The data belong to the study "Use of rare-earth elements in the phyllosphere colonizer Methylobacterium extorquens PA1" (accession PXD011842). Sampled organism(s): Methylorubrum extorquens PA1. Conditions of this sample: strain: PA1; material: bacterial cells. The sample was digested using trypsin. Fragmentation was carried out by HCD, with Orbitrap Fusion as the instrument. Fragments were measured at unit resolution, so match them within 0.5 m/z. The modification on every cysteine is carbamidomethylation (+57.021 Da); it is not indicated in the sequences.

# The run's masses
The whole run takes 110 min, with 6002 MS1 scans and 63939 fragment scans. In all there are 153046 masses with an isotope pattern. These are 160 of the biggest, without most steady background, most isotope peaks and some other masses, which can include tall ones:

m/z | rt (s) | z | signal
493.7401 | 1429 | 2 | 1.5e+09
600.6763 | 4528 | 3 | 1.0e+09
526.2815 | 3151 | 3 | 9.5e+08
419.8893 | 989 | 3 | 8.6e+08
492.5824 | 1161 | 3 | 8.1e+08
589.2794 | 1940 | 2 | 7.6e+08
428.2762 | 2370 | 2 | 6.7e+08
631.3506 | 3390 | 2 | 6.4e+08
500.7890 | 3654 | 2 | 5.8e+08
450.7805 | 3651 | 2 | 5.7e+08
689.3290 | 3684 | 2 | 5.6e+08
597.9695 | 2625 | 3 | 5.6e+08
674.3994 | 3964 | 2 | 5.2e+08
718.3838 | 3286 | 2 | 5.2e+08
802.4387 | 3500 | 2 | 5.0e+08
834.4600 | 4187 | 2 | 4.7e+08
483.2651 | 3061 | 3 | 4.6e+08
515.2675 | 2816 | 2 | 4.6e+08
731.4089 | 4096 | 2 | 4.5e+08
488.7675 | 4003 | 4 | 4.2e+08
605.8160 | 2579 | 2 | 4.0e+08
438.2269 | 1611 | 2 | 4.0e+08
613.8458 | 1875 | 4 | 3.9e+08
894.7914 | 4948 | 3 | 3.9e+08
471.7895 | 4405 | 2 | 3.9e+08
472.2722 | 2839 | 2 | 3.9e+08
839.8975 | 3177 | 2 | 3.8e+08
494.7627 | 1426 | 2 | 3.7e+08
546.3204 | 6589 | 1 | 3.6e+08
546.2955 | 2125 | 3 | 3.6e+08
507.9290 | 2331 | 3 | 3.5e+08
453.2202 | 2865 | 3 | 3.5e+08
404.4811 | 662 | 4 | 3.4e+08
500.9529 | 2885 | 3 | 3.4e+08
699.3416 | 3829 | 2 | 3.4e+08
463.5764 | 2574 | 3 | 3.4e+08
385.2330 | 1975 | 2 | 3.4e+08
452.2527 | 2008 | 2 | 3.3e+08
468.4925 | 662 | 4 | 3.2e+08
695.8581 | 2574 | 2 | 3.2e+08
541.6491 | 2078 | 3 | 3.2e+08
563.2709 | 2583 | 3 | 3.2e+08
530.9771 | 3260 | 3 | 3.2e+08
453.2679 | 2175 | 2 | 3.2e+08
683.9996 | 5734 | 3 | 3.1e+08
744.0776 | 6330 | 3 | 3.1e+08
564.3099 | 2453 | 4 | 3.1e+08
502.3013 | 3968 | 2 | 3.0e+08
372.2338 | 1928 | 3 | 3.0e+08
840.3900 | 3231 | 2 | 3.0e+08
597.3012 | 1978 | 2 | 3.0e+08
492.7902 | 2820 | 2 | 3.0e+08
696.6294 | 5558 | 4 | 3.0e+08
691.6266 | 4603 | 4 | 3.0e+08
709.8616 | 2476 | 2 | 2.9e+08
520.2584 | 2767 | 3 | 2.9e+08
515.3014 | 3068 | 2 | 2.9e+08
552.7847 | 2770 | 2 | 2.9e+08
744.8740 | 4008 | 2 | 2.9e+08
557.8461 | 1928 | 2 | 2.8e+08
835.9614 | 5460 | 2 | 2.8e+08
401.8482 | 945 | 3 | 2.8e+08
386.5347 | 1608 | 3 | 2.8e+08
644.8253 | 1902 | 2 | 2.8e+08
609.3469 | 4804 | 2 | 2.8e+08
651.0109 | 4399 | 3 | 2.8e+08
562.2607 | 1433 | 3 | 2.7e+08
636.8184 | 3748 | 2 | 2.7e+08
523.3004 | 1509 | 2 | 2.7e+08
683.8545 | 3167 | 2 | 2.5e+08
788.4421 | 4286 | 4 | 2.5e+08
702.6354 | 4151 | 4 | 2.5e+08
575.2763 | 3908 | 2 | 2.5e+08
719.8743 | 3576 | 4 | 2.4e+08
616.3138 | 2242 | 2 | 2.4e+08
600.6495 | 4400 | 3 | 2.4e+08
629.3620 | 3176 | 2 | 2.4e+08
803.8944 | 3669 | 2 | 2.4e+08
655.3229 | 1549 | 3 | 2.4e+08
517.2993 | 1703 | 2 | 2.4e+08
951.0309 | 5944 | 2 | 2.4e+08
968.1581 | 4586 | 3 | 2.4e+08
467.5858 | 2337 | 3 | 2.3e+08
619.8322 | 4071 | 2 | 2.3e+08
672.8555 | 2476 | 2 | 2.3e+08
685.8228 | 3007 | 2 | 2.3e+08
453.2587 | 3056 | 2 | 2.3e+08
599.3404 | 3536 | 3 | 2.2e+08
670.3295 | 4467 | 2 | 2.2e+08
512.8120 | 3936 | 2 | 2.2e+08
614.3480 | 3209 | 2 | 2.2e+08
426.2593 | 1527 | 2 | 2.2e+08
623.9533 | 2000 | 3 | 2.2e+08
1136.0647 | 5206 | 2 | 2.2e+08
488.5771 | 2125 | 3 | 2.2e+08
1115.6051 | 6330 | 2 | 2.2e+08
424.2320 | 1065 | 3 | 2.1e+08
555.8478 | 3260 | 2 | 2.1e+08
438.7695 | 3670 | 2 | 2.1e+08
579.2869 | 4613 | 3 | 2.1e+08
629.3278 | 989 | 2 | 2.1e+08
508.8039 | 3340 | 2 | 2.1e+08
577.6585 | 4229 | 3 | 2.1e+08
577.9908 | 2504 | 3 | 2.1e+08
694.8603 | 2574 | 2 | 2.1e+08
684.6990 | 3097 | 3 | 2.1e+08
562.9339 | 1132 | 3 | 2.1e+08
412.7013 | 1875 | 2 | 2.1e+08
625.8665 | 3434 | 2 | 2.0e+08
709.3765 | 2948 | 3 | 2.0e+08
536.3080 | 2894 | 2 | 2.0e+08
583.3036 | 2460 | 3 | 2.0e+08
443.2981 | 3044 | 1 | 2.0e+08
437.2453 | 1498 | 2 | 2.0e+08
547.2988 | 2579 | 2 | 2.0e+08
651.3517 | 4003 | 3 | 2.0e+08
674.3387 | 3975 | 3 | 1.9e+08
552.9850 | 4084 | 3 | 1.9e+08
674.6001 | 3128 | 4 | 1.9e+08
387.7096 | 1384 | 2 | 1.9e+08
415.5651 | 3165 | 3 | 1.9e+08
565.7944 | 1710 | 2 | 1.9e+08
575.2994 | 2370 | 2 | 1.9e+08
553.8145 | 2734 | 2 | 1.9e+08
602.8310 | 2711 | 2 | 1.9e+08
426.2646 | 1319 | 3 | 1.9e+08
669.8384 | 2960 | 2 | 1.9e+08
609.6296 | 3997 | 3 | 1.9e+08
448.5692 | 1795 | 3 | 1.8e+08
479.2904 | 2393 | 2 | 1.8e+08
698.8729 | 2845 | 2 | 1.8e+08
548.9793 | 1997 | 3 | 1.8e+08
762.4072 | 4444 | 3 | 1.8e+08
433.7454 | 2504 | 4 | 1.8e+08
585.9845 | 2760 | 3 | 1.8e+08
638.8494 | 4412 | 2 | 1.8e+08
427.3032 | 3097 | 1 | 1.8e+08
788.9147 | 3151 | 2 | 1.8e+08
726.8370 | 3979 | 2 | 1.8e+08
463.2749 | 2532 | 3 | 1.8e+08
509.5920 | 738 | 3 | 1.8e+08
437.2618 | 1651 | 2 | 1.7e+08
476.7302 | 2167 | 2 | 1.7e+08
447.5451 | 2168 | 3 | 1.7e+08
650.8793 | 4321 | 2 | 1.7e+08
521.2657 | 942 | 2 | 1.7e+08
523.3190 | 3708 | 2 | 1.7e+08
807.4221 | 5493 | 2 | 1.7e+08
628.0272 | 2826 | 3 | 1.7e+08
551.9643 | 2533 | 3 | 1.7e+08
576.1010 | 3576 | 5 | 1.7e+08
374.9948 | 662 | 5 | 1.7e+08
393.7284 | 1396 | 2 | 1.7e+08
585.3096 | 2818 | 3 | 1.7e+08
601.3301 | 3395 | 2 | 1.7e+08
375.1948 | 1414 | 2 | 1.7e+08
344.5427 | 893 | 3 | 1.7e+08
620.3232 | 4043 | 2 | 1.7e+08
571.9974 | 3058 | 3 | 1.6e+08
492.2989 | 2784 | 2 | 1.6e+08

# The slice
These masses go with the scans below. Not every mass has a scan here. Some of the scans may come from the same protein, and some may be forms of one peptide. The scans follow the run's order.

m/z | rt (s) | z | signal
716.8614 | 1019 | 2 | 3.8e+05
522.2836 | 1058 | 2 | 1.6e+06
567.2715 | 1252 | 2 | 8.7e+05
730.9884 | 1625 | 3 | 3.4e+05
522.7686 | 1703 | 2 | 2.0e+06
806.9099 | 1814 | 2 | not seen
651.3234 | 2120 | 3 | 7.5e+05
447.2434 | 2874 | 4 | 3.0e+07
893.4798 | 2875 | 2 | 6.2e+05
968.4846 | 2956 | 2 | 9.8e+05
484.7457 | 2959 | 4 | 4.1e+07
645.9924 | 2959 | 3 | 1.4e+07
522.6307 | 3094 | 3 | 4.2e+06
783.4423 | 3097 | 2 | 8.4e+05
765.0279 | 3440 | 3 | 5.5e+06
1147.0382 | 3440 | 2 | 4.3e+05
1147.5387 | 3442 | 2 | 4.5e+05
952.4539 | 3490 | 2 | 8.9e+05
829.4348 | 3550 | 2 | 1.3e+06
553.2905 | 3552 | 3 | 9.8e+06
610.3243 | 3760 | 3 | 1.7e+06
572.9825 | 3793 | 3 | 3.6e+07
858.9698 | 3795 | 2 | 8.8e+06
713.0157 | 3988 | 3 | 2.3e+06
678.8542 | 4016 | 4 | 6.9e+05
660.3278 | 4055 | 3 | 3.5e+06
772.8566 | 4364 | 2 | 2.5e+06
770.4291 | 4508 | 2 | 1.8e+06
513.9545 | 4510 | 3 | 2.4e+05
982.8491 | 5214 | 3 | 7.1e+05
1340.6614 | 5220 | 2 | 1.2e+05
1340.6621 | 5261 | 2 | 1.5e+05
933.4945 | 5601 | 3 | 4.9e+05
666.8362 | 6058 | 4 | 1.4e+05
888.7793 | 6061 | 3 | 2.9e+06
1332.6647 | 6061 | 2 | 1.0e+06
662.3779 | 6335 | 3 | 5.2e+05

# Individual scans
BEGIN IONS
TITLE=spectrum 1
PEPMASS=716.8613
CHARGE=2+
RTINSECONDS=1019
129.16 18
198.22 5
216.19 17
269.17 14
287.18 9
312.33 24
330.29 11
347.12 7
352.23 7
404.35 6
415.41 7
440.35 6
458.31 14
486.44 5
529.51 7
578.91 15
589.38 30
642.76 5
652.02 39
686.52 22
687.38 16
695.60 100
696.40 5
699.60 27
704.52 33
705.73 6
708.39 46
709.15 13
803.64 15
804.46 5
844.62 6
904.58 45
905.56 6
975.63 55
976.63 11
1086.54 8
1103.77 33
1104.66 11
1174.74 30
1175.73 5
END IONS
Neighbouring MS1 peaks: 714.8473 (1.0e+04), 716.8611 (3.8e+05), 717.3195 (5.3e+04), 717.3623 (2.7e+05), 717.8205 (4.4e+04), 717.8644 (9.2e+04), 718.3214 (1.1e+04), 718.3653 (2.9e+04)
Peptide call: unknown

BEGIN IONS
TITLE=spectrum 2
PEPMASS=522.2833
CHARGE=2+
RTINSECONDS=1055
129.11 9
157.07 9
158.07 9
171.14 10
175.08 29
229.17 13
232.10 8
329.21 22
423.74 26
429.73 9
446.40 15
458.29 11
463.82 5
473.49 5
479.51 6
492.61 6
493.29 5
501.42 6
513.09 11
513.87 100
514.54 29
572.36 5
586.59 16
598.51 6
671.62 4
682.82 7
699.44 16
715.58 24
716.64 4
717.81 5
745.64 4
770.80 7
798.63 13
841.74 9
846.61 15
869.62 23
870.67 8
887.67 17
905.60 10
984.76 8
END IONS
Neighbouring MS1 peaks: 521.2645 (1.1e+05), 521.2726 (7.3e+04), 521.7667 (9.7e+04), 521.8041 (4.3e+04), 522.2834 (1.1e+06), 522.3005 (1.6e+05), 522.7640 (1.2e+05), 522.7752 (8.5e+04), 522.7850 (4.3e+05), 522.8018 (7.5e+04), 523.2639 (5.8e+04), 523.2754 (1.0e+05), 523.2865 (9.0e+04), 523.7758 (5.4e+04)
Peptide call: RGDEIGAVAR
Est. probability: 99%
Competing matches: none found
Annotated peaks: 175.08: y1 | 715.58: y7 | 869.62: b9 | 329.21: b3 | 887.67: y9 | 699.44: b7 | 586.59: y6 | 798.63: b8 | 458.29: b4 | 129.11: a1 | 473.49: y5 | 671.62: a7 | 716.64: y7 iso1

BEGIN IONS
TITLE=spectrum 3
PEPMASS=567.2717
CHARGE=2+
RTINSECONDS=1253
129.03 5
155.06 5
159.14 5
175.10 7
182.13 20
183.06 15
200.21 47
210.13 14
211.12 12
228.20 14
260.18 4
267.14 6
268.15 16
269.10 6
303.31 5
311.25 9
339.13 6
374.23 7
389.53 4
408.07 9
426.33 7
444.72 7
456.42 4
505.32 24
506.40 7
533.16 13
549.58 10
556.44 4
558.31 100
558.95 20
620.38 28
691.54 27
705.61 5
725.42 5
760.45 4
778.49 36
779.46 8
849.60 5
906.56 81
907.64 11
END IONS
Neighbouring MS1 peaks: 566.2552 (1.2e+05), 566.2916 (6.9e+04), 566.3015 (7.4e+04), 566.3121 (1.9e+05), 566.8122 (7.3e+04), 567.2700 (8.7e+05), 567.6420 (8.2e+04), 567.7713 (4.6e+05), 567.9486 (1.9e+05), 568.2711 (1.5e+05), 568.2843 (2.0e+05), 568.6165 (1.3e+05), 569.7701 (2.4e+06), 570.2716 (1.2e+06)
Peptide call: QVGASADMAQR
Est. probability: 99%
Competing matches: none found
Annotated peaks: 558.31: precursor-H2O++ | 906.56: y9 | 200.21: a2 | 778.49: y7 | 620.38: y5 | 691.54: y6 | 505.32: y4 | 268.15: b3-NH3 | 228.20: b2 | 210.13: b2-H2O | 907.64: y9 iso1 | 779.46: y7 iso1 | 426.33: b5-NH3 | 374.23: y3 | 506.40: y4 iso1 | 175.10: y1 | 267.14: b3-H2O | 339.13: b4-NH3 | 849.60: y8 | 303.31: y2

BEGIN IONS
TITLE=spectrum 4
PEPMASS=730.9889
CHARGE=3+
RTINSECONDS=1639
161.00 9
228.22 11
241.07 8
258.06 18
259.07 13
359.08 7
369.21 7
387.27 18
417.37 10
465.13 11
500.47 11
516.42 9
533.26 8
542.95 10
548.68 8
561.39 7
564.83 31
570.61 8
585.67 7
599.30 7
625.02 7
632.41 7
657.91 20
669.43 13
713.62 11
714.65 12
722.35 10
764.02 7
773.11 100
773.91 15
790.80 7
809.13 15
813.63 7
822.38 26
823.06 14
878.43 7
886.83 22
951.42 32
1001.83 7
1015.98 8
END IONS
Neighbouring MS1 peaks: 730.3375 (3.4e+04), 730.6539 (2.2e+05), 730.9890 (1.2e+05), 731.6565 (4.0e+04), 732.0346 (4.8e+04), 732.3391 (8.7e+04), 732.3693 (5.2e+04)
Peptide call: unidentified

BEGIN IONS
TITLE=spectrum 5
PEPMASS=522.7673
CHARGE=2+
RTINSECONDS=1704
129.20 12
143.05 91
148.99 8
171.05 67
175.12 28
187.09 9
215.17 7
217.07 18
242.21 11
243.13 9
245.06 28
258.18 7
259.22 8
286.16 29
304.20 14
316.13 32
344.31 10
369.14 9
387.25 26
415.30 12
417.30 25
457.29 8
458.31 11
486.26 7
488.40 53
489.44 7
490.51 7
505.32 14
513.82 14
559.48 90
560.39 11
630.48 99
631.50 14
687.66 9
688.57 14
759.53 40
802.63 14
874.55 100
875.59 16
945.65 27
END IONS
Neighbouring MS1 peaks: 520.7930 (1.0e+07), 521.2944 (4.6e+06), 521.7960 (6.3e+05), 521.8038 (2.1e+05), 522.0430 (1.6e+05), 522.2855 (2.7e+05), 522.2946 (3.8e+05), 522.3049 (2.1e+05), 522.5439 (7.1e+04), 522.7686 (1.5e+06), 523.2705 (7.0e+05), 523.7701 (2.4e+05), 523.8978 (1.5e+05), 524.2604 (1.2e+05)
Peptide call: VADEAAAIER
Est. probability: 90%
Competing matches: none found
Annotated peaks: 874.55: y8 | 630.48: y6 | 143.05: a2 | 559.48: y5 | 171.05: b2 | 488.40: y4 | 759.53: y7 | 316.13: y6++ | 286.16: b3 | 175.12: y1 | 945.65: y9 | 387.25: a4 | 417.30: y3 | 875.59: y8 iso1 | 304.20: y2 | 513.82: precursor-H2O++ | 631.50: y6 iso1 | 415.30: b4 | 560.39: y5 iso1 | 458.31: a5 | 486.26: b5 | 489.44: y4 iso1 | 258.18: a3

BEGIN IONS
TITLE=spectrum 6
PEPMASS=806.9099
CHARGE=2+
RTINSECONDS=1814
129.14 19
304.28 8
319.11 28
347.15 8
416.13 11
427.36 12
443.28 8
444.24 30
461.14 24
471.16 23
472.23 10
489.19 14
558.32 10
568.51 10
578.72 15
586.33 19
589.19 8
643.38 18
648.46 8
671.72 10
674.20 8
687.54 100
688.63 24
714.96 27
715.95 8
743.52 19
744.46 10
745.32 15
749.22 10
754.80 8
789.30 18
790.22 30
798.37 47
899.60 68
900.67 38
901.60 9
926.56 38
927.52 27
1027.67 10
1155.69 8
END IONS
Peptide call: ALSGEGAKPDPALCAR
Est. probability: 90%
Competing matches: none found
Annotated peaks: 687.54: y6 | 899.60: y8 | 798.37: precursor-H2O++ | 900.67: y8 iso1 | 926.56: b10 | 927.52: b10 iso1 | 714.96: y14++ | 688.63: y6 iso1 | 586.33: b7 | 578.72: y11++ | 568.51: b7-H2O | 1027.67: y9 | 558.32: a7 | 671.72: y13++ | 1155.69: y11

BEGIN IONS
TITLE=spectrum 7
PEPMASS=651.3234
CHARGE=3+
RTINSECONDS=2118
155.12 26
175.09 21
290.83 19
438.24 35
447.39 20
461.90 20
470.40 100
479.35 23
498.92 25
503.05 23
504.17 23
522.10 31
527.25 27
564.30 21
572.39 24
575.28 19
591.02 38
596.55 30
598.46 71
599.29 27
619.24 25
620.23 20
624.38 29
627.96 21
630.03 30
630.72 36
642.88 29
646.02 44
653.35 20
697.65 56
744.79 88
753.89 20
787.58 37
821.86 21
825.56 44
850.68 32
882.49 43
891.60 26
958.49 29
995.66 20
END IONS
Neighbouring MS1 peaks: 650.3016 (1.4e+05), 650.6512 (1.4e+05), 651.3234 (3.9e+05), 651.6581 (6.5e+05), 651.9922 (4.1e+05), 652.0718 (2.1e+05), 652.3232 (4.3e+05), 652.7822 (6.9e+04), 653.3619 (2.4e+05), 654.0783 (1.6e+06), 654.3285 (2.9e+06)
Peptide call: GPVGHGFASM(ox)LGQVQGHTR
Est. probability: 80%
Competing matches: GPVGH(ox)GFASMLGQVQGHTR - 20%
Annotated peaks for the first candidate: 470.40: y4 | 598.46: y5 | 697.65: y6 | 825.56: y7 | 882.49: y8 | 624.38: a7 | 599.29: y5 iso1 | 155.12: b2 | 479.35: b10++ | 564.30: b12++ | 821.86: y15++ | 175.09: y1 | 995.66: y9

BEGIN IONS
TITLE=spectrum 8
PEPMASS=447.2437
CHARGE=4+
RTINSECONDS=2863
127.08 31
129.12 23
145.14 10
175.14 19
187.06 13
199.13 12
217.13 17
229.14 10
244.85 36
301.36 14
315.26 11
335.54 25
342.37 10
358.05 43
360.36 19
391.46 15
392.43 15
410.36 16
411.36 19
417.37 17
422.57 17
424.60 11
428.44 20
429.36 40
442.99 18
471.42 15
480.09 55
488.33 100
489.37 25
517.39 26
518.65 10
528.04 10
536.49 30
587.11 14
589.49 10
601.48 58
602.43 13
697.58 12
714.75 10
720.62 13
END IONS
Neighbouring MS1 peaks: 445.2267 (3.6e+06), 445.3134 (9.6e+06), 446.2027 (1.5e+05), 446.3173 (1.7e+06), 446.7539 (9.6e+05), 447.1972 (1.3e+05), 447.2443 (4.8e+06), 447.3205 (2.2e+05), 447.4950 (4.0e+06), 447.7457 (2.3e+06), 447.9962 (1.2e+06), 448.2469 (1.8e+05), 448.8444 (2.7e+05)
Peptide call: AMKGEPTIDELIANRK
Est. probability: 99%
Competing matches: none found
Annotated peaks: 488.33: y4 | 601.48: y5 | 480.09: y8++ | 358.05: y6++ or y9+++ | 244.85: y4++ | 536.49: y9++ | 517.39: b5 | 489.37: y4 iso1 | 129.12: y1-H2O | 175.14: a2 | 442.99: precursor-H2O++++ | 417.37: y3 | 422.57: y7++ | 587.11: y10++ | 301.36: y5++ | 602.43: y5 iso1

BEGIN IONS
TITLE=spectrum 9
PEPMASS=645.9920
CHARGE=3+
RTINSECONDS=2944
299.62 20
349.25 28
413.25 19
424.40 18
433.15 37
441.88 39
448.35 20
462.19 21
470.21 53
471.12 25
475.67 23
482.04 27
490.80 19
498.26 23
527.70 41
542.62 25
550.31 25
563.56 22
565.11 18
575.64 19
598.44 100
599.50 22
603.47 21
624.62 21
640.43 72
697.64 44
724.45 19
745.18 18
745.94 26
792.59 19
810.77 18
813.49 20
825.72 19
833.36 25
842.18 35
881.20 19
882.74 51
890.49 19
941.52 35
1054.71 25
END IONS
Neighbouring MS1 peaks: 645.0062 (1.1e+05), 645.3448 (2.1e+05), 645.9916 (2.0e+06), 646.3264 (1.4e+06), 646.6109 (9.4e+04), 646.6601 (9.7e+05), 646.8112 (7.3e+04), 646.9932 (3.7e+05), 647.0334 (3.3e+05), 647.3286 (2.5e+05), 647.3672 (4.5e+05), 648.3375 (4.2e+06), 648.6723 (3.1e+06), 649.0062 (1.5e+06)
Peptide call: GPVGHGFASMLGQVQGHTR
Est. probability: 99%
Competing matches: none found
Annotated peaks: 598.44: y5 | 640.43: precursor-H2O+++ | 470.21: y4 | 882.74: y8 | 697.64: y6 | 527.70: b11++ | 441.88: y8++ | 941.52: b10 | 842.18: y16++ | 1054.71: b11 | 498.26: y9++ | 599.50: y5 iso1 | 813.49: y15++ | 448.35: b5 | 825.72: y7 | 413.25: y3 | 745.18: y14++

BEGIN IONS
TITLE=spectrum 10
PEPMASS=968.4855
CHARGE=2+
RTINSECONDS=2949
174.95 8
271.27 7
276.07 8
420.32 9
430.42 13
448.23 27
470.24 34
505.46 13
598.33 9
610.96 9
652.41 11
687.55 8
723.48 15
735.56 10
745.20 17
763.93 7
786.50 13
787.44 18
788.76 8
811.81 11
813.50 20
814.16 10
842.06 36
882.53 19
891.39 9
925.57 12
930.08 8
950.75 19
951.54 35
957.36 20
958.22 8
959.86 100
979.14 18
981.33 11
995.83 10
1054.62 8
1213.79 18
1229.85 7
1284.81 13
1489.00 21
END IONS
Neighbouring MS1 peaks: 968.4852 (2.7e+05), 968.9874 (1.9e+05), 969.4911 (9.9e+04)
Same neutral mass as scan 9, at another charge and at about the same time. Shared peaks include scan 9's b5, b11, y4, y5, y8, y14++, y15++ and y16++.
Peptide call: GPVGHGFASMLGQVQGHTR
Est. probability: 99%
Competing matches: none found
Annotated peaks: 959.86: precursor-H2O++ | 842.06: y16++ | 470.24: y4 | 448.23: b5 | 1489.00: y14 | 813.50: y15++ | 882.53: y8 | 1213.79: y11 | 745.20: y14++ | 723.48: b8 | 430.42: b5-H2O | 505.46: b6 | 1284.81: y12 | 652.41: b7 | 995.83: y9 | 420.32: a5 | 598.33: y5 | 276.07: y2 | 174.95: y1 | 1054.62: b11

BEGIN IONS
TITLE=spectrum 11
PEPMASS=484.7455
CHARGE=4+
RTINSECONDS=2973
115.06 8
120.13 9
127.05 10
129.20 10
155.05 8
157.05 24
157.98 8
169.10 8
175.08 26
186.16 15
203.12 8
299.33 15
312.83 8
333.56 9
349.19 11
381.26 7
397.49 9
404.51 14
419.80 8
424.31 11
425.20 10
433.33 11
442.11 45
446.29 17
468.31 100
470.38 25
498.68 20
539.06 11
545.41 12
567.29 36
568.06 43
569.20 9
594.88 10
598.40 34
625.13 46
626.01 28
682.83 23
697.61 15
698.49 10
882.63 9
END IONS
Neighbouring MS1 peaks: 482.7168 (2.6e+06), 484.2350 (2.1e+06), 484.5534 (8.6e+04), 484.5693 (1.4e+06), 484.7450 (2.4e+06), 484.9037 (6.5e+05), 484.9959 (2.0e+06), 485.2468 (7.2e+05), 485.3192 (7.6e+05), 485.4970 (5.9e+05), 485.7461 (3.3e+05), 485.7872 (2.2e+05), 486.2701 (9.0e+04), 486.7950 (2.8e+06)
The same neutral mass as scan 9, in a different charge state and at about the same time. The peaks in common include scan 9's y4, y5, y6, y8, y8++ and y9++.
Peptide call: GPVGHGFASMLGQVQGHTR
Est. probability: 90%
Competing matches: none found
Annotated peaks: 442.11: y8++ | 598.40: y5 | 175.08: y1 | 470.38: y4 | 498.68: y9++ | 697.61: y6 | 594.88: y17+++ | 127.05: a2 | 882.63: y8 | 120.13: imm(F) | 155.05: b2

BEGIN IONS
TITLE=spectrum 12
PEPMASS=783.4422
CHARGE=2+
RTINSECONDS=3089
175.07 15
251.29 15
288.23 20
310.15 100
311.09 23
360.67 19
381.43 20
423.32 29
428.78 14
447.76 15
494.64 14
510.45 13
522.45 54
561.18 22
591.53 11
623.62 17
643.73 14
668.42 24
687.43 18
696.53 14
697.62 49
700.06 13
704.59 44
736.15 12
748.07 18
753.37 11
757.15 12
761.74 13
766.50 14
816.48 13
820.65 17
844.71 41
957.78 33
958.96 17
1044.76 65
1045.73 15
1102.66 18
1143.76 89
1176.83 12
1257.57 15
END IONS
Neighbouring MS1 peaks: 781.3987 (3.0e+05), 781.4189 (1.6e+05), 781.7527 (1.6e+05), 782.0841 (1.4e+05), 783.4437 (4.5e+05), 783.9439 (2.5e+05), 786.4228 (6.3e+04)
Peptide call: TAHLVSIGSLQVANR
Est. probability: 99%
Competing matches: none found
Annotated peaks: 310.15: b3 | 1143.76: y11 | 1044.76: y10 | 522.45: b5 | 697.62: y13++ | 704.59: b7-H2O | 844.71: y8 | 957.78: y9 | 423.32: b4 | 958.96: y9 iso1 | 1045.73: y10 iso1 | 175.07: y1 | 696.53: b14++ | 591.53: b6-H2O

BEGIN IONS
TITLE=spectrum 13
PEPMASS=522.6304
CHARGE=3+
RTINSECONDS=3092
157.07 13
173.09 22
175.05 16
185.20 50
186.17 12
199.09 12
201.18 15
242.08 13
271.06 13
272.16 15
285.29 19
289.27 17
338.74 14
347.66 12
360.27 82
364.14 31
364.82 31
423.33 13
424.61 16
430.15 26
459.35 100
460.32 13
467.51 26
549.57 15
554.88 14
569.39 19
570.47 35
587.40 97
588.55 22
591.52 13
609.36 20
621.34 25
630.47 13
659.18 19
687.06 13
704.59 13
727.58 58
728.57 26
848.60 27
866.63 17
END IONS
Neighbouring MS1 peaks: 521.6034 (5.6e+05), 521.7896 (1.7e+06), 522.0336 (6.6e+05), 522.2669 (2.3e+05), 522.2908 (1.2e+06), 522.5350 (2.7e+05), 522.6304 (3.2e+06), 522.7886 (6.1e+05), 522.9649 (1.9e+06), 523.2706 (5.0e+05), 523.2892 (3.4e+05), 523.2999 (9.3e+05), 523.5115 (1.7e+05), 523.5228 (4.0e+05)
Peptide call: TAHLVSIGSLQVANR
Est. probability: 99%
Competing matches: none found
Annotated peaks: 459.35: y4 | 587.40: y5 | 360.27: y3 | 588.55: y5 iso1 | 173.09: b2 | 609.36: b6 | 569.39: y5-H2O | 866.63: b9 | 289.27: y2 | 175.05: y1 | 272.16: y2-NH3 | 630.47: b13-H2O++ | 460.32: y4 iso1 | 423.33: b4

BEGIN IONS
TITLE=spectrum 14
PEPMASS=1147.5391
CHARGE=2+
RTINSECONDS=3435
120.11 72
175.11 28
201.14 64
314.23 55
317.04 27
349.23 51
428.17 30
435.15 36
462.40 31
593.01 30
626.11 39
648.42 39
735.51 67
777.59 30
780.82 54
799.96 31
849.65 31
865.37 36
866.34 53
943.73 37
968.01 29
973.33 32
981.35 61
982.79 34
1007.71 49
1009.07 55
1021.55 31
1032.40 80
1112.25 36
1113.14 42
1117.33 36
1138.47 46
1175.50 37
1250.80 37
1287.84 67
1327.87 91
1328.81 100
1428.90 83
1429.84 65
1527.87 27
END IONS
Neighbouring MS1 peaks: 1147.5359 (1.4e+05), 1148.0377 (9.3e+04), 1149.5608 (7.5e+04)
Peptide call: TACGGFTAVTPTGEHASWISSR via the M+1 peak
Est. probability: 99%
Competing matches: none found
Annotated peaks: 1327.87: y12 | 1428.90: y13 | 120.11: imm(F) | 735.51: y6 | 1429.84: y13 iso1 | 981.35: y19++ | 349.23: y3 | 1138.47: precursor-H2O++ | 648.42: y5 | 943.73: y8 | 865.37: b9 | 973.33: b19++ | 799.96: y15++ | 462.40: y4 | 175.11: y1 | 1527.87: y14

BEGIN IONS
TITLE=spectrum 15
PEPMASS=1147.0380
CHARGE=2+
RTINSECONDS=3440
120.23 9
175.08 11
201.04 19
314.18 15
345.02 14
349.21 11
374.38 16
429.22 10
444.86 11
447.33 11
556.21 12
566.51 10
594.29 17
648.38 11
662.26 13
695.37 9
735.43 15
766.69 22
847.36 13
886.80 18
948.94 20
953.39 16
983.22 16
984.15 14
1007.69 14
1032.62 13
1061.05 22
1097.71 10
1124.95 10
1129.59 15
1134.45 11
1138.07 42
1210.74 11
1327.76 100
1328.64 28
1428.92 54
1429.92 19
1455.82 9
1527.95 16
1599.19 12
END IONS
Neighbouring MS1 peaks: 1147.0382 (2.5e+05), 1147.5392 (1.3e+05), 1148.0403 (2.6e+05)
Peptide call: TACGGFTAVTPTGEHASWISSR
Est. probability: 99%
Competing matches: none found
Annotated peaks: 1327.76: y12 | 1428.92: y13 | 1138.07: precursor-H2O++ | 1328.64: y12 iso1 | 766.69: b8 | 1061.05: y20++ | 1429.92: y13 iso1 | 594.29: b6 | 1527.95: y14 | 735.43: y6 | 1129.59: y10 | 847.36: b9-H2O | 349.21: y3 | 447.33: b5 | 175.08: y1 | 648.38: y5 | 429.22: b5-H2O | 566.51: a6 | 695.37: b7 | 120.23: imm(F)

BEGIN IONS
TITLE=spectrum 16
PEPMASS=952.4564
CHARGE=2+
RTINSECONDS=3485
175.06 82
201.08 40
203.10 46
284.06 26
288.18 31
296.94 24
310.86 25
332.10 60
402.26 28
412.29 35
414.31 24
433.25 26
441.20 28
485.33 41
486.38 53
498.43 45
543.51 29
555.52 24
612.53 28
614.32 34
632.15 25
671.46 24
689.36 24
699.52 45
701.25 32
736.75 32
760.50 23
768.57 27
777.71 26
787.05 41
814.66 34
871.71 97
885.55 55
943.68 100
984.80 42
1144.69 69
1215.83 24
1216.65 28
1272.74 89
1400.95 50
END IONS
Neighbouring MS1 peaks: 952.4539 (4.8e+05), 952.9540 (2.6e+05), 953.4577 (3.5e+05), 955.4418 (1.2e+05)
Peptide call: MAETAGAGACLGDSGGPILR
Est. probability: 99%
Competing matches: none found
Annotated peaks: 943.68: precursor-H2O++ | 871.71: y9 | 1272.74: y13 | 175.06: y1 or a2 | 1144.69: y11 | 332.10: b3 | 486.38: b5-H2O | 1400.95: y15 | 203.10: b2 | 498.43: y4 | 699.52: y7 | 984.80: y10 | 787.05: y17++ | 614.32: b7-H2O | 814.66: y8 | 701.25: y15++ | 736.75: y16++ | 288.18: y2 | 543.51: b6-H2O | 612.53: y6 | 433.25: b4 | 632.15: b7 | 689.36: b8 | 671.46: b8-H2O | 1215.83: y12 | 555.52: y5 | 760.50: b9

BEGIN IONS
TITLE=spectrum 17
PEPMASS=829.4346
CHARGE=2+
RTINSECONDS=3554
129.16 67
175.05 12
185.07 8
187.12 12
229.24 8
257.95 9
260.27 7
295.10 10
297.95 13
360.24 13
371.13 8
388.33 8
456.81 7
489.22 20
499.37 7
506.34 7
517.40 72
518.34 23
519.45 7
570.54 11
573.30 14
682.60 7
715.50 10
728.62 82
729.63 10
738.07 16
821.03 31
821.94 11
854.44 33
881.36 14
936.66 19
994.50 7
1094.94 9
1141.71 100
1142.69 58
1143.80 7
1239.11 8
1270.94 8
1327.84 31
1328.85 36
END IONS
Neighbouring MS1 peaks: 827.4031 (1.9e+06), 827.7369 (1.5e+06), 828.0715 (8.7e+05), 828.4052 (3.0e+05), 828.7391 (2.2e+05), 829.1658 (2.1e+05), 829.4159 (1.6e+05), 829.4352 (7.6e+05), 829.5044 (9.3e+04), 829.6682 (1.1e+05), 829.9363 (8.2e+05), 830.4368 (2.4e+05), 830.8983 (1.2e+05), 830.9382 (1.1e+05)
Peptide call: AMKGEPTIDELIANR
Est. probability: 99%
Competing matches: none found
Annotated peaks: 1141.71: y10 | 728.62: y13++ | 517.40: b5 | 1142.69: y10 iso1 | 1327.84: y12 | 518.34: b5 iso1 | 489.22: a5 | 360.24: y3 | 175.05: y1 or a2 | 715.50: y6 or b7 | 388.33: b4 | 1270.94: y11 | 371.13: b4-NH3 | 185.07: b2-H2O | 499.37: b5-H2O

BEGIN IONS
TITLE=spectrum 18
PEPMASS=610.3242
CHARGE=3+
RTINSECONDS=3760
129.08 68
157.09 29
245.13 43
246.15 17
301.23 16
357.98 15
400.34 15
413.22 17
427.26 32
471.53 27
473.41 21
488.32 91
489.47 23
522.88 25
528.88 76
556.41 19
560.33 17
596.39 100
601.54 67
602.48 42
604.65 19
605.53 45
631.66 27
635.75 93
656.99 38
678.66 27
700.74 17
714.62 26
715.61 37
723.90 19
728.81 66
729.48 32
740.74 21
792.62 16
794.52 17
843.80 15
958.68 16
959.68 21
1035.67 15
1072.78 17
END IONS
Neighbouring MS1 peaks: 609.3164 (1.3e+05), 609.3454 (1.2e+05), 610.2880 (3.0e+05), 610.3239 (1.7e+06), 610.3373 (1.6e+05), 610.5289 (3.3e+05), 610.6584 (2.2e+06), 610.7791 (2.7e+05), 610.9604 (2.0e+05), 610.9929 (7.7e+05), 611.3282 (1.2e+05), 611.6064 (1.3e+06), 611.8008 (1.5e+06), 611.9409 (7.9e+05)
Relative to scan 8, the neutral mass is about 43.01 Da heavier. Recurring here: that scan's y4, y5 and y5++. Moved by the same mass: that scan's b5 to 560.33.
Peptide call: (carb)-AMKGEPTIDELIANRK
Est. probability: 85%
Competing matches: none found
Annotated peaks: 635.75: y11++ | 488.32: y4 | 528.88: y14+++ | 129.08: y1-H2O | 601.54: y5 | 728.81: y13++ | 427.26: b8-H2O++ | 714.62: y6 | 489.47: y4 iso1 | 604.65: precursor-H2O+++ | 560.33: b5 | 413.22: b4-H2O | 301.23: y5++ | 792.62: y14++ | 958.68: y8 | 843.80: y7 | 400.34: y3-NH3 | 357.98: y6++ or y9+++

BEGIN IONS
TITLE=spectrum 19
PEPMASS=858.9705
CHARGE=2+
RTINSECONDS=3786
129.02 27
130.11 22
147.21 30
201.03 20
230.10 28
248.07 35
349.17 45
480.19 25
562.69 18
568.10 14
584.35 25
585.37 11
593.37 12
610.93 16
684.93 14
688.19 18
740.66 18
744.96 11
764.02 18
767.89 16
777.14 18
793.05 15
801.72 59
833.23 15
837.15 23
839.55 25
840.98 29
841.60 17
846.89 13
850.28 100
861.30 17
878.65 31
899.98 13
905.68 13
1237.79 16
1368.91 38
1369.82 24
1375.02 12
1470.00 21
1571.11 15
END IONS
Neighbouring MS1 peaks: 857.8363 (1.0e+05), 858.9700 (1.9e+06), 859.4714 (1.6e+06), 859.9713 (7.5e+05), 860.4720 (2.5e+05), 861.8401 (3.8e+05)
Peptide call: DLNQLVRPSTIMTTK
Est. probability: 99%
Competing matches: none found
Annotated peaks: 850.28: precursor-H2O++ | 801.72: y14++ | 349.17: y3 | 1368.91: b12 | 248.07: y2 | 878.65: y8 | 147.21: y1 | 230.10: y2-H2O | 129.02: y1-H2O | 584.35: b5 | 480.19: y4 | 839.55: b7 | 1369.82: b12 iso1 | 1470.00: b13 | 201.03: a2 | 688.19: y12++ | 1237.79: b11 | 1571.11: b14 | 684.93: b12++ | 593.37: y5 | 1375.02: y12 | 744.96: y13++ | 585.37: b5 iso1

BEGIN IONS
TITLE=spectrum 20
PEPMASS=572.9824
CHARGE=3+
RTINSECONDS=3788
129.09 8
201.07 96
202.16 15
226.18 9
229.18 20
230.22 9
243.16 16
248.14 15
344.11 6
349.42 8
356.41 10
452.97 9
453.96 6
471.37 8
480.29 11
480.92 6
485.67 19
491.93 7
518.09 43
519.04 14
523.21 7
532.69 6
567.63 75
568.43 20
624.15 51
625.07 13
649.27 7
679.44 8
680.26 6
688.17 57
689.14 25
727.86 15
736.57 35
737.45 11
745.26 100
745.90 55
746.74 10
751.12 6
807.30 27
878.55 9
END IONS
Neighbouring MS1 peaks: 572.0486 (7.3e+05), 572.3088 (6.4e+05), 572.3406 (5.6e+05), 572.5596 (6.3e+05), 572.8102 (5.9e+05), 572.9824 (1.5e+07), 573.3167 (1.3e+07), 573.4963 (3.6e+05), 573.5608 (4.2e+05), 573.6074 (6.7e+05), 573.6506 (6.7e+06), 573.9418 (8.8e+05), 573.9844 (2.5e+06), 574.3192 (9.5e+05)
Same neutral mass as scan 19, at another charge and at about the same time. Shared peaks include that scan's y2, y3, y4, y8, y12++ and y13++.
Peptide call: DLNQLVRPSTIMTTK
Est. probability: 99%
Competing matches: none found
Annotated peaks: 745.26: y13++ | 201.07: a2 | 567.63: y10++ | 688.17: y12++ | 624.15: y11++ | 518.09: y9++ | 229.18: b2 | 248.14: y2 | 480.29: y4 | 878.55: y8 | 349.42: y3 | 129.09: y1-H2O | 471.37: b4

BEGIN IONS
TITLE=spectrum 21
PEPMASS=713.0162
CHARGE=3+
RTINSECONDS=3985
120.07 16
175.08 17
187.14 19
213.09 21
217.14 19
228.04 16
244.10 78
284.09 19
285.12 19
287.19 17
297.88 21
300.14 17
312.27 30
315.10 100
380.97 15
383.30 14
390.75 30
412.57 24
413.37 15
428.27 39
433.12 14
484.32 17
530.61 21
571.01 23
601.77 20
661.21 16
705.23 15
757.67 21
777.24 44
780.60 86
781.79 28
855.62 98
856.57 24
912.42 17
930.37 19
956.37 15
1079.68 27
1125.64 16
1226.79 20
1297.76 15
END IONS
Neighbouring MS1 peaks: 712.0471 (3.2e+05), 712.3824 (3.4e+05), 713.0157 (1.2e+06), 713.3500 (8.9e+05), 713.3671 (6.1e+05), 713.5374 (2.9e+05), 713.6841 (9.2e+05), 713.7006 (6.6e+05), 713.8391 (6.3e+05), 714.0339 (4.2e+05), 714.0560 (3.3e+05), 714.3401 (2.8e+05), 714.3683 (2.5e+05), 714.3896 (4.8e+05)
Peptide call: DAGALPDAEAFEAVPGHGVSAR
Est. probability: 90%
Competing matches: none found
Annotated peaks: 315.10: b4 | 855.62: y17++ | 780.60: y8 | 244.10: b3 | 428.27: b5 | 390.75: y8++ | 781.79: y8 iso1 | 1079.68: y11 | 571.01: y17+++ | 1226.79: y12 | 187.14: b2 | 175.08: y1 | 287.19: a4 | 912.42: y18++ | 120.07: imm(F) | 1297.76: y13

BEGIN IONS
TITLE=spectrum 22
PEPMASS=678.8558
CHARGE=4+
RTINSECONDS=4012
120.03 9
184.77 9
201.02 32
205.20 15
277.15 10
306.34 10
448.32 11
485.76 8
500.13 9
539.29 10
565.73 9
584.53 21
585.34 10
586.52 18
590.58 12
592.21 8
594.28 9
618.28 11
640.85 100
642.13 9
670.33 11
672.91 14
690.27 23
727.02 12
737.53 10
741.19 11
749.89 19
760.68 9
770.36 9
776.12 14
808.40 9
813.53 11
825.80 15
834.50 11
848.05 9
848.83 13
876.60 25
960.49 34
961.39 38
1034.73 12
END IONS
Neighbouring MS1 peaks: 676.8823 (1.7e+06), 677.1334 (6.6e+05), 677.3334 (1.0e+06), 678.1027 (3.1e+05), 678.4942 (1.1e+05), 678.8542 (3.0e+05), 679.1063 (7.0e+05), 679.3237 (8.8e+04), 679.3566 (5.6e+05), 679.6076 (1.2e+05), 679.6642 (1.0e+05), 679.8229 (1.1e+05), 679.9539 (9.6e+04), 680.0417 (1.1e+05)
Peptide call: unidentified

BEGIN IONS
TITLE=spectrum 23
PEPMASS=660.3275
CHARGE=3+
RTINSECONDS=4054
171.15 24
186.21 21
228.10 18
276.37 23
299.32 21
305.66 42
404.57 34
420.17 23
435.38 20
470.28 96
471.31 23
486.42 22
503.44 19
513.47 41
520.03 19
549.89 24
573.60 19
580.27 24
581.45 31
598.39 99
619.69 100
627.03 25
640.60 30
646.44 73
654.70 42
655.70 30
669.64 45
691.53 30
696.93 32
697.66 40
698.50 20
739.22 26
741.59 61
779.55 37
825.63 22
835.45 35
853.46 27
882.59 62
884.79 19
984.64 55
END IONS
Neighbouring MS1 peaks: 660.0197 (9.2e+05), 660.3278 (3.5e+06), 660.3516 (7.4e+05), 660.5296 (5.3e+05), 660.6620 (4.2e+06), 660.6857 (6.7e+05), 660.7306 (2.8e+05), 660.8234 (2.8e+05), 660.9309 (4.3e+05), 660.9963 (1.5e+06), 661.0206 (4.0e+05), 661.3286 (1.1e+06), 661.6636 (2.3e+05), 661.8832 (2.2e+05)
Peptide call: (carb)-GPVGHGFASMLGQVQGHTR
Est. probability: 30%
Competing matches: none found
Annotated peaks: 598.39: y5 | 470.28: y4 | 882.59: y8 | 984.64: b10 | 654.70: precursor-H2O+++ | 697.66: y6 | 691.53: b14++ | 853.46: b9 | 580.27: y5-H2O | 276.37: y2 | 471.31: y4 iso1 | 825.63: y7 | 698.50: y6 iso1

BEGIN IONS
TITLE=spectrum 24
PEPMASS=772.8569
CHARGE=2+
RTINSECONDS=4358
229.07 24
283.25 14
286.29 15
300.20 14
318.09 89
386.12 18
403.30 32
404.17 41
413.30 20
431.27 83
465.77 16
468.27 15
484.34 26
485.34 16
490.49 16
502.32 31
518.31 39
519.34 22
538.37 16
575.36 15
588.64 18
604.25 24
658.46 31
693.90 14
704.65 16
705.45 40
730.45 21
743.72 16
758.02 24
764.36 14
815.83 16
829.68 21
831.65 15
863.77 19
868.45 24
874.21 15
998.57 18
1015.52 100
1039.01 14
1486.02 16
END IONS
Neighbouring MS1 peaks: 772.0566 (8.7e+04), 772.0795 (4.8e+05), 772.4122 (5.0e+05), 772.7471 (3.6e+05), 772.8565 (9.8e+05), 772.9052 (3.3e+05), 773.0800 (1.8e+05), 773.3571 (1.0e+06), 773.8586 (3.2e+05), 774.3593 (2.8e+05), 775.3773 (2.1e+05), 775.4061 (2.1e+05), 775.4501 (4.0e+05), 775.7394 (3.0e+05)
Peptide call: SDDLVFYTNPMSR
Est. probability: 99%
Competing matches: none found
Annotated peaks: 1015.52: y8 | 318.09: b3 | 431.27: b4 | 705.45: y6 | 403.30: a4 | 502.32: a5 | 604.25: y5 | 868.45: y7 | 413.30: b4-H2O | 998.57: y8-NH3 | 490.49: y4 | 300.20: b3-H2O

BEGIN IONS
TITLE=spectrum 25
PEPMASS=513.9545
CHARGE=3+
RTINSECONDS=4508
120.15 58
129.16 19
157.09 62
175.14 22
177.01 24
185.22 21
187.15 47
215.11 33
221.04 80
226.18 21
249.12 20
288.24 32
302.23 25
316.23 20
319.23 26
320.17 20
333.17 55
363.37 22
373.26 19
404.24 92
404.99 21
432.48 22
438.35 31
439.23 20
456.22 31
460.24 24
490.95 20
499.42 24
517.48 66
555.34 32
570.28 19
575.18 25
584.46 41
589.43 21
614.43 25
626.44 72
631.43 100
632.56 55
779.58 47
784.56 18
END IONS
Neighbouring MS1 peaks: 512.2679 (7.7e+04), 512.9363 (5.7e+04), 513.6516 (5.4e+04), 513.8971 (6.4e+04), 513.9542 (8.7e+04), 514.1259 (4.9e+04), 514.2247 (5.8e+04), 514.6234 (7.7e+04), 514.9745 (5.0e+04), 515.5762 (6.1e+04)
Peptide call: ALPGVSDVAVNLATGR
Est. probability: 90%
Competing matches: none found
Annotated peaks: 631.43: y6 | 404.24: y4 | 517.48: y5 | 157.09: y1-H2O or a2 | 632.56: y6 iso1 | 333.17: y3 | 438.35: b5 | 614.43: y6-NH3 | 499.42: y10-H2O++ or y5-H2O | 175.14: y1 | 185.22: b2 | 316.23: y3-NH3 or y6++

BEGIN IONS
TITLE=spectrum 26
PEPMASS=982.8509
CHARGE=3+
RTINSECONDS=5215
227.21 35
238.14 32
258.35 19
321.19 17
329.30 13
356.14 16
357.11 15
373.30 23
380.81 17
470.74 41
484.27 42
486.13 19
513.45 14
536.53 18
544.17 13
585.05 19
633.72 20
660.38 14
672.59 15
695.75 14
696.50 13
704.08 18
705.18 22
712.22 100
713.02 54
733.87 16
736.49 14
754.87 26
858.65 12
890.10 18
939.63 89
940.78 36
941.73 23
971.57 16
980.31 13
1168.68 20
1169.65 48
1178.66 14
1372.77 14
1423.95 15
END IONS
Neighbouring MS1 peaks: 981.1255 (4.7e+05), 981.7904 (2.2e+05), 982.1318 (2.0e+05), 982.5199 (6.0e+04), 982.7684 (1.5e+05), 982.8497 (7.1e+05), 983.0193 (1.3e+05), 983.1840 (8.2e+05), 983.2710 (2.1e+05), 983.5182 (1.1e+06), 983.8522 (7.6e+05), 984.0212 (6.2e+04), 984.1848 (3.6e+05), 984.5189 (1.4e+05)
Peptide call: AVAVSMHPEFVPGTTPEEQPGIDLALIK
Est. probability: 90%
Competing matches: none found
Annotated peaks: 712.22: b14++ or y13++ | 939.63: y9 | 470.74: y9++ | 940.78: y9 iso1 | 373.30: y3 | 633.72: b12++ | 1168.68: b11 | 585.05: b11++ | 890.10: y17++ | 356.14: y3-NH3 | 672.59: y6 | 1423.95: b14 | 1178.66: y11-H2O

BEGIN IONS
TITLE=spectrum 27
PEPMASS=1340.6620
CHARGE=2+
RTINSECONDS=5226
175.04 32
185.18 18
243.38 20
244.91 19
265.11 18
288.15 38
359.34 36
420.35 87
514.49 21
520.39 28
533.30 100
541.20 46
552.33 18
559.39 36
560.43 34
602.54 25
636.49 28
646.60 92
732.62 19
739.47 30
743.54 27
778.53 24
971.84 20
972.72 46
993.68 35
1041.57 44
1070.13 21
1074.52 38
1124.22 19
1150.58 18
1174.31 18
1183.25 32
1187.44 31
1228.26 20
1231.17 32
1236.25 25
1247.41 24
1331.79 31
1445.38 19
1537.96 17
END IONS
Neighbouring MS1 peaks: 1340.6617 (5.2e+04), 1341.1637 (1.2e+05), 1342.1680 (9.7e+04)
Peptide call: TGEATVLAAEGQFTDAM(ox)PEVLIGSTR
Est. probability: 90%
Competing matches: none found
Annotated peaks: 533.30: y5 | 646.60: y6 | 420.35: y4 | 288.15: b3 | 559.39: b6 | 359.34: b4 | 175.04: y1 | 1331.79: precursor-H2O++ | 743.54: b8 | 971.84: y9

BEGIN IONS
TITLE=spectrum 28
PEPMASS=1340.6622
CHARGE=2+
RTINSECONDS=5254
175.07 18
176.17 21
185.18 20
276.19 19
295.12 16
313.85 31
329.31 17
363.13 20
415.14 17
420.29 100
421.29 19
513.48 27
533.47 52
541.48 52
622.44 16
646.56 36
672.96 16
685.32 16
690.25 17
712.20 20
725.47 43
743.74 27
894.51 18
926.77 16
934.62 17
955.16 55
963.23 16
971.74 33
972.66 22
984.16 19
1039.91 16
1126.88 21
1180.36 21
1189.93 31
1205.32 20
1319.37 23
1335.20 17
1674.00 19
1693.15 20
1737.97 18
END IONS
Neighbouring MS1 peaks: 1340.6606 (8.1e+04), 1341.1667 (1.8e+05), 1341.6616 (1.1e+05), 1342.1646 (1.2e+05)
The same precursor as scan 27 and at about the same time. The peaks in common include that scan's b8, y1, y4, y5, y6 and y9.
Peptide call: TGEATVLAAEGQFTDAM(ox)PEVLIGSTR
Est. probability: 90%
Competing matches: none found
Annotated peaks: 420.29: y4 | 533.47: y5 | 541.48: b6-H2O | 725.47: b8-H2O | 646.56: y6 | 971.74: y9 | 1189.93: y11 | 743.74: b8 | 363.13: y3 | 421.29: y4 iso1 | 276.19: y2 | 175.07: y1 | 1737.97: y16

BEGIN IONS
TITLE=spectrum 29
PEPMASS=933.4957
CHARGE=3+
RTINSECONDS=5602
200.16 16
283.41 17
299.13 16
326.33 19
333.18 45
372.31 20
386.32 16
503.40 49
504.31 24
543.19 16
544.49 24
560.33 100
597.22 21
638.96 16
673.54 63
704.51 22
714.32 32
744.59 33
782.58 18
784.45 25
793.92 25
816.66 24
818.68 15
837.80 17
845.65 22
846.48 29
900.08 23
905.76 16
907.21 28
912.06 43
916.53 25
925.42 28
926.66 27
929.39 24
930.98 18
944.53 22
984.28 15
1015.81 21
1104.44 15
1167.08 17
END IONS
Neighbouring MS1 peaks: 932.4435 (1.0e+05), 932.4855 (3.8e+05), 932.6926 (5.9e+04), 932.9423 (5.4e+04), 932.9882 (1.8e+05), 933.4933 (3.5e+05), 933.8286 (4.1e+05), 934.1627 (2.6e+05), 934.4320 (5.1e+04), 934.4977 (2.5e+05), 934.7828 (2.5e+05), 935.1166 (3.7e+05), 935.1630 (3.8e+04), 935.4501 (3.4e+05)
Peptide call: ATEEISGQIAQIQGATGQAVTAIGGITGR
Est. probability: 90%
Competing matches: none found
Annotated peaks: 560.33: y6 | 673.54: y7 | 503.40: y5 | 333.18: y3 | 744.59: y8 | 714.32: b14++ | 816.66: b8 | 544.49: b5 | 900.08: y19++ | 845.65: y9 | 944.53: y10 | 1015.81: y11

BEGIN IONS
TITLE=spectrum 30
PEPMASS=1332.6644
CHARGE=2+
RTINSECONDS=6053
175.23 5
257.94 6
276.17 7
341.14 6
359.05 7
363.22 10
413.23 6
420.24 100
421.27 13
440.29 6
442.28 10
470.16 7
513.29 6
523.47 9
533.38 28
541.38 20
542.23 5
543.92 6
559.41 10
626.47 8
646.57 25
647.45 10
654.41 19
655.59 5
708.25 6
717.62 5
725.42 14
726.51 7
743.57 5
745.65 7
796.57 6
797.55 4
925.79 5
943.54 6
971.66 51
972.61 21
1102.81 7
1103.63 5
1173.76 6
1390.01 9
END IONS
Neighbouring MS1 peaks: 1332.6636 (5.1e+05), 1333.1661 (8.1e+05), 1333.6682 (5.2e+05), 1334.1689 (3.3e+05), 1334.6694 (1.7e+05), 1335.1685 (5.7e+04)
Relative to scan 27, this peptide measures about 16.00 Da lighter. The peaks in common include that scan's b4, b6, b8, y1, y4, y5, y6 and y9.
Peptide call: TGEATVLAAEGQFTDAMPEVLIGSTR
Est. probability: 99%
Competing matches: none found
Annotated peaks: 420.24: y4 | 971.66: y9 | 533.38: y5 | 646.57: y6 | 541.38: b6-H2O | 654.41: b7-H2O | 725.42: b8-H2O | 421.27: y4 iso1 | 442.28: b5-H2O | 647.45: y6 iso1 | 559.41: b6 | 363.22: y3 | 1390.01: y13 | 1102.81: y10 | 745.65: y7 | 359.05: b4 | 726.51: b8-H2O iso1 | 276.17: y2 | 341.14: b4-H2O | 943.54: b10 | 796.57: b9-H2O | 1173.76: y11 | 542.23: b6-H2O iso1 | 1103.63: y10 iso1 | 655.59: b7-H2O iso1 | 743.57: b8 | 175.23: y1

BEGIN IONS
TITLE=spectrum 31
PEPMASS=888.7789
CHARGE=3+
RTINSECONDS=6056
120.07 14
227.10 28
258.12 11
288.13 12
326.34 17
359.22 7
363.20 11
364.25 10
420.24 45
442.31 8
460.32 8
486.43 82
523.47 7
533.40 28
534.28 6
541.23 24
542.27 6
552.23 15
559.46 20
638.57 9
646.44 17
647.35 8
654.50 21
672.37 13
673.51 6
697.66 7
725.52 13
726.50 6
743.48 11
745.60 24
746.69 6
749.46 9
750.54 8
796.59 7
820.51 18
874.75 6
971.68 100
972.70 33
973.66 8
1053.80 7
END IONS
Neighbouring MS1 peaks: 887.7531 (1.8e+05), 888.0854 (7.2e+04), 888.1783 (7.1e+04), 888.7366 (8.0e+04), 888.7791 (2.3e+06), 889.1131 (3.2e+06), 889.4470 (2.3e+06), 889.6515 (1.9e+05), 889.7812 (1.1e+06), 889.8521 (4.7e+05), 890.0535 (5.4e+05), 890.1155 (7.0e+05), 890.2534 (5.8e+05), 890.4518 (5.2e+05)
The same neutral mass as scan 30, at another charge and at about the same time. The peaks in common include that scan's b6, b8, y3, y4, y5, y6, y7 and y9.
Peptide call: TGEATVLAAEGQFTDAMPEVLIGSTR
Est. probability: 99%
Competing matches: none found
Annotated peaks: 971.68: y9 | 486.43: y9++ | 420.24: y4 | 972.70: y9 iso1 | 533.40: y5 | 541.23: b6-H2O | 745.60: y7 | 654.50: b7-H2O | 559.46: b6 | 646.44: y6 | 552.23: y10++ | 120.07: imm(F) | 672.37: b7 | 725.52: b8-H2O | 288.13: b3 | 743.48: b8 | 363.20: y3 | 638.57: b13++ | 442.31: b5-H2O | 460.32: b5 | 647.35: y6 iso1 | 359.22: b4 | 1053.80: y20++ | 796.59: b9-H2O | 534.28: y5 iso1 | 542.27: b6-H2O iso1 | 726.50: b8-H2O iso1 | 673.51: b7 iso1 | 874.75: y8

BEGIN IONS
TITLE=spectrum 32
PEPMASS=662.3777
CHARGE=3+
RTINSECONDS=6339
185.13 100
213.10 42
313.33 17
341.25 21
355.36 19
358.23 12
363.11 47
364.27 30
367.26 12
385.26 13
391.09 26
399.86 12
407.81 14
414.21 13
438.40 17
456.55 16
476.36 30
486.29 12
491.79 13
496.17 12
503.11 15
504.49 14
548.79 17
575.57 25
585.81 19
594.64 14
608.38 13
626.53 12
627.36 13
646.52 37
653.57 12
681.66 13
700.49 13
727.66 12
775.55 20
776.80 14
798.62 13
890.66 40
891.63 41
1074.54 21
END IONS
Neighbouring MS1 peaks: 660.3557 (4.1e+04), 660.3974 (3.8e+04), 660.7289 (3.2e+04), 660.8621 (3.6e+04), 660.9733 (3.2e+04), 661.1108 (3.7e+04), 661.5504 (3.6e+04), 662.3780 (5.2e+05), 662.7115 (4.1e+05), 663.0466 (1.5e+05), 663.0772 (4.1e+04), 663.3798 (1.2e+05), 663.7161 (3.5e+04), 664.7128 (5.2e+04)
Peptide call: VITALQTALAIDEAVISEK
Est. probability: 99%
Competing matches: none found
Annotated peaks: 185.13: a2 | 363.11: y3 | 213.10: b2 | 890.66: y8 | 646.52: y6 | 476.36: y4 | 575.57: y5 | 1074.54: y10 | 775.55: y7 | 548.79: b11++ | 456.55: b9++ | 594.64: y11++ | 491.79: b10++ | 608.38: b6-H2O | 798.62: b8 | 385.26: b4 | 626.53: b6 | 367.26: b4-H2O | 727.66: b7

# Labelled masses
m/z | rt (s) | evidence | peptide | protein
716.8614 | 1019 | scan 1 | not assigned | -
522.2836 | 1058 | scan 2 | RGDEIGAVAR | Methyl-accepting chemotaxis receptor/sensory transducer (A0A2N9AHU0)
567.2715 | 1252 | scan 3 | QVGASADMAQR | Methyl-accepting chemotaxis receptor/sensory transducer (A0A2N9AHU0)
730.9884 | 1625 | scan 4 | not assigned | -
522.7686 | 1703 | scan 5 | VADEAAAIER | Methyl-accepting chemotaxis receptor/sensory transducer (A0A2N9AHU0)
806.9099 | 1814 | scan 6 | ALSGEGAKPDPALCAR | Acid phosphatase (A0A2N9AUP6)
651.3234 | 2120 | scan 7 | GPVGHGFASM(ox)LGQVQGHTR (site uncertain) | fae
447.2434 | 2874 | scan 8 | AMKGEPTIDELIANRK | fae
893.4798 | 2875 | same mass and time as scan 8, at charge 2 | AMKGEPTIDELIANRK | fae
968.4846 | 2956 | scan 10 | GPVGHGFASMLGQVQGHTR | fae
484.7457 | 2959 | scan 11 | GPVGHGFASMLGQVQGHTR | fae
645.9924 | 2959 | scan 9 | GPVGHGFASMLGQVQGHTR | fae
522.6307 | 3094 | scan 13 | TAHLVSIGSLQVANR | Putative peptidase (A0A1P8QWQ3)
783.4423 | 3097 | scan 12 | TAHLVSIGSLQVANR | Putative peptidase (A0A1P8QWQ3)
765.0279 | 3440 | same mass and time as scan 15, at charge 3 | TACGGFTAVTPTGEHASWISSR | Putative peptidase (A0A1P8QWQ3)
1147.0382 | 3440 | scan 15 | TACGGFTAVTPTGEHASWISSR | Putative peptidase (A0A1P8QWQ3)
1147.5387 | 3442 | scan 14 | TACGGFTAVTPTGEHASWISSR via the M+1 peak | Putative peptidase (A0A1P8QWQ3)
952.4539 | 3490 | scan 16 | MAETAGAGACLGDSGGPILR | Putative peptidase (A0A1P8QWQ3)
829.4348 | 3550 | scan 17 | AMKGEPTIDELIANR | fae
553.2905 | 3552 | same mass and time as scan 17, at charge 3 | AMKGEPTIDELIANR | fae
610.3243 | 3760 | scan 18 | (carb)-AMKGEPTIDELIANRK | fae
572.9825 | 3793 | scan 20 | DLNQLVRPSTIMTTK | fae
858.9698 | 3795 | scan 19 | DLNQLVRPSTIMTTK | fae
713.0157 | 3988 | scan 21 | DAGALPDAEAFEAVPGHGVSAR | P-type Cu(+) transporter (A0AAX3WB73)
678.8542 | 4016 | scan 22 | not assigned | -
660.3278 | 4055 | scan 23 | (carb)-GPVGHGFASMLGQVQGHTR (only a guess) | fae, if the peptide is right
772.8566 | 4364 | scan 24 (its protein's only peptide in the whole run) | SDDLVFYTNPMSR | Glutathione S-transferase (A0A1S1P8V9) (rests on one peptide)
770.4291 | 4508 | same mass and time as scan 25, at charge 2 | ALPGVSDVAVNLATGR | P-type Cu(+) transporter (A0AAX3WB73)
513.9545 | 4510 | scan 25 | ALPGVSDVAVNLATGR | P-type Cu(+) transporter (A0AAX3WB73)
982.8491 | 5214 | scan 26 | AVAVSMHPEFVPGTTPEEQPGIDLALIK | Putative peptidase (A0A1P8QWQ3)
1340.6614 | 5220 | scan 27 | TGEATVLAAEGQFTDAM(ox)PEVLIGSTR | fae
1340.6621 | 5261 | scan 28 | TGEATVLAAEGQFTDAM(ox)PEVLIGSTR | fae
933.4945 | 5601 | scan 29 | ATEEISGQIAQIQGATGQAVTAIGGITGR | Methyl-accepting chemotaxis receptor/sensory transducer (A0A2N9AHU0)
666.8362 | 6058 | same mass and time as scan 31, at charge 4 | TGEATVLAAEGQFTDAMPEVLIGSTR | fae
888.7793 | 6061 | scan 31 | TGEATVLAAEGQFTDAMPEVLIGSTR | fae
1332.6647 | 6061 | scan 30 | TGEATVLAAEGQFTDAMPEVLIGSTR | fae
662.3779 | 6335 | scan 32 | VITALQTALAIDEAVISEK | Methyl-accepting chemotaxis receptor/sensory transducer (A0A2N9AHU0)

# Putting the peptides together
- Scans 2, 3, 5, 29 and 32: 5 peptides of Methyl-accepting chemotaxis receptor/sensory transducer (TK0001_0150, A0A2N9AHU0, Methylorubrum extorquens). These scans cover residues 53-71, 244-253, 275-284, 365-375 and 449-477 of its 565 residues.
- Scans 7, 8, 9, 10, 11, 17, 18, 19, 20, 27, 28, 30 and 31: 5 peptides of Formaldehyde activating enzyme homolog (fae, A0A2N9AUZ8, Methylorubrum extorquens). These scans cover residues 11-55, 61-75 and 154-169 of its 182 residues. Scan 23 may belong here too.
- Scans 12, 13, 14, 15, 16 and 26: 4 peptides of Putative peptidase (KEC54_08320, A0A1P8QWQ3, Methylorubrum extorquens). These scans cover residues 91-118, 164-178, 188-207 and 230-251 of its 282 residues.
- Scans 21 and 25: 2 peptides of P-type Cu(+) transporter (KEC54_15145, A0AAX3WB73, Methylorubrum extorquens). These scans cover residues 45-60 and 571-592 of its 832 residues.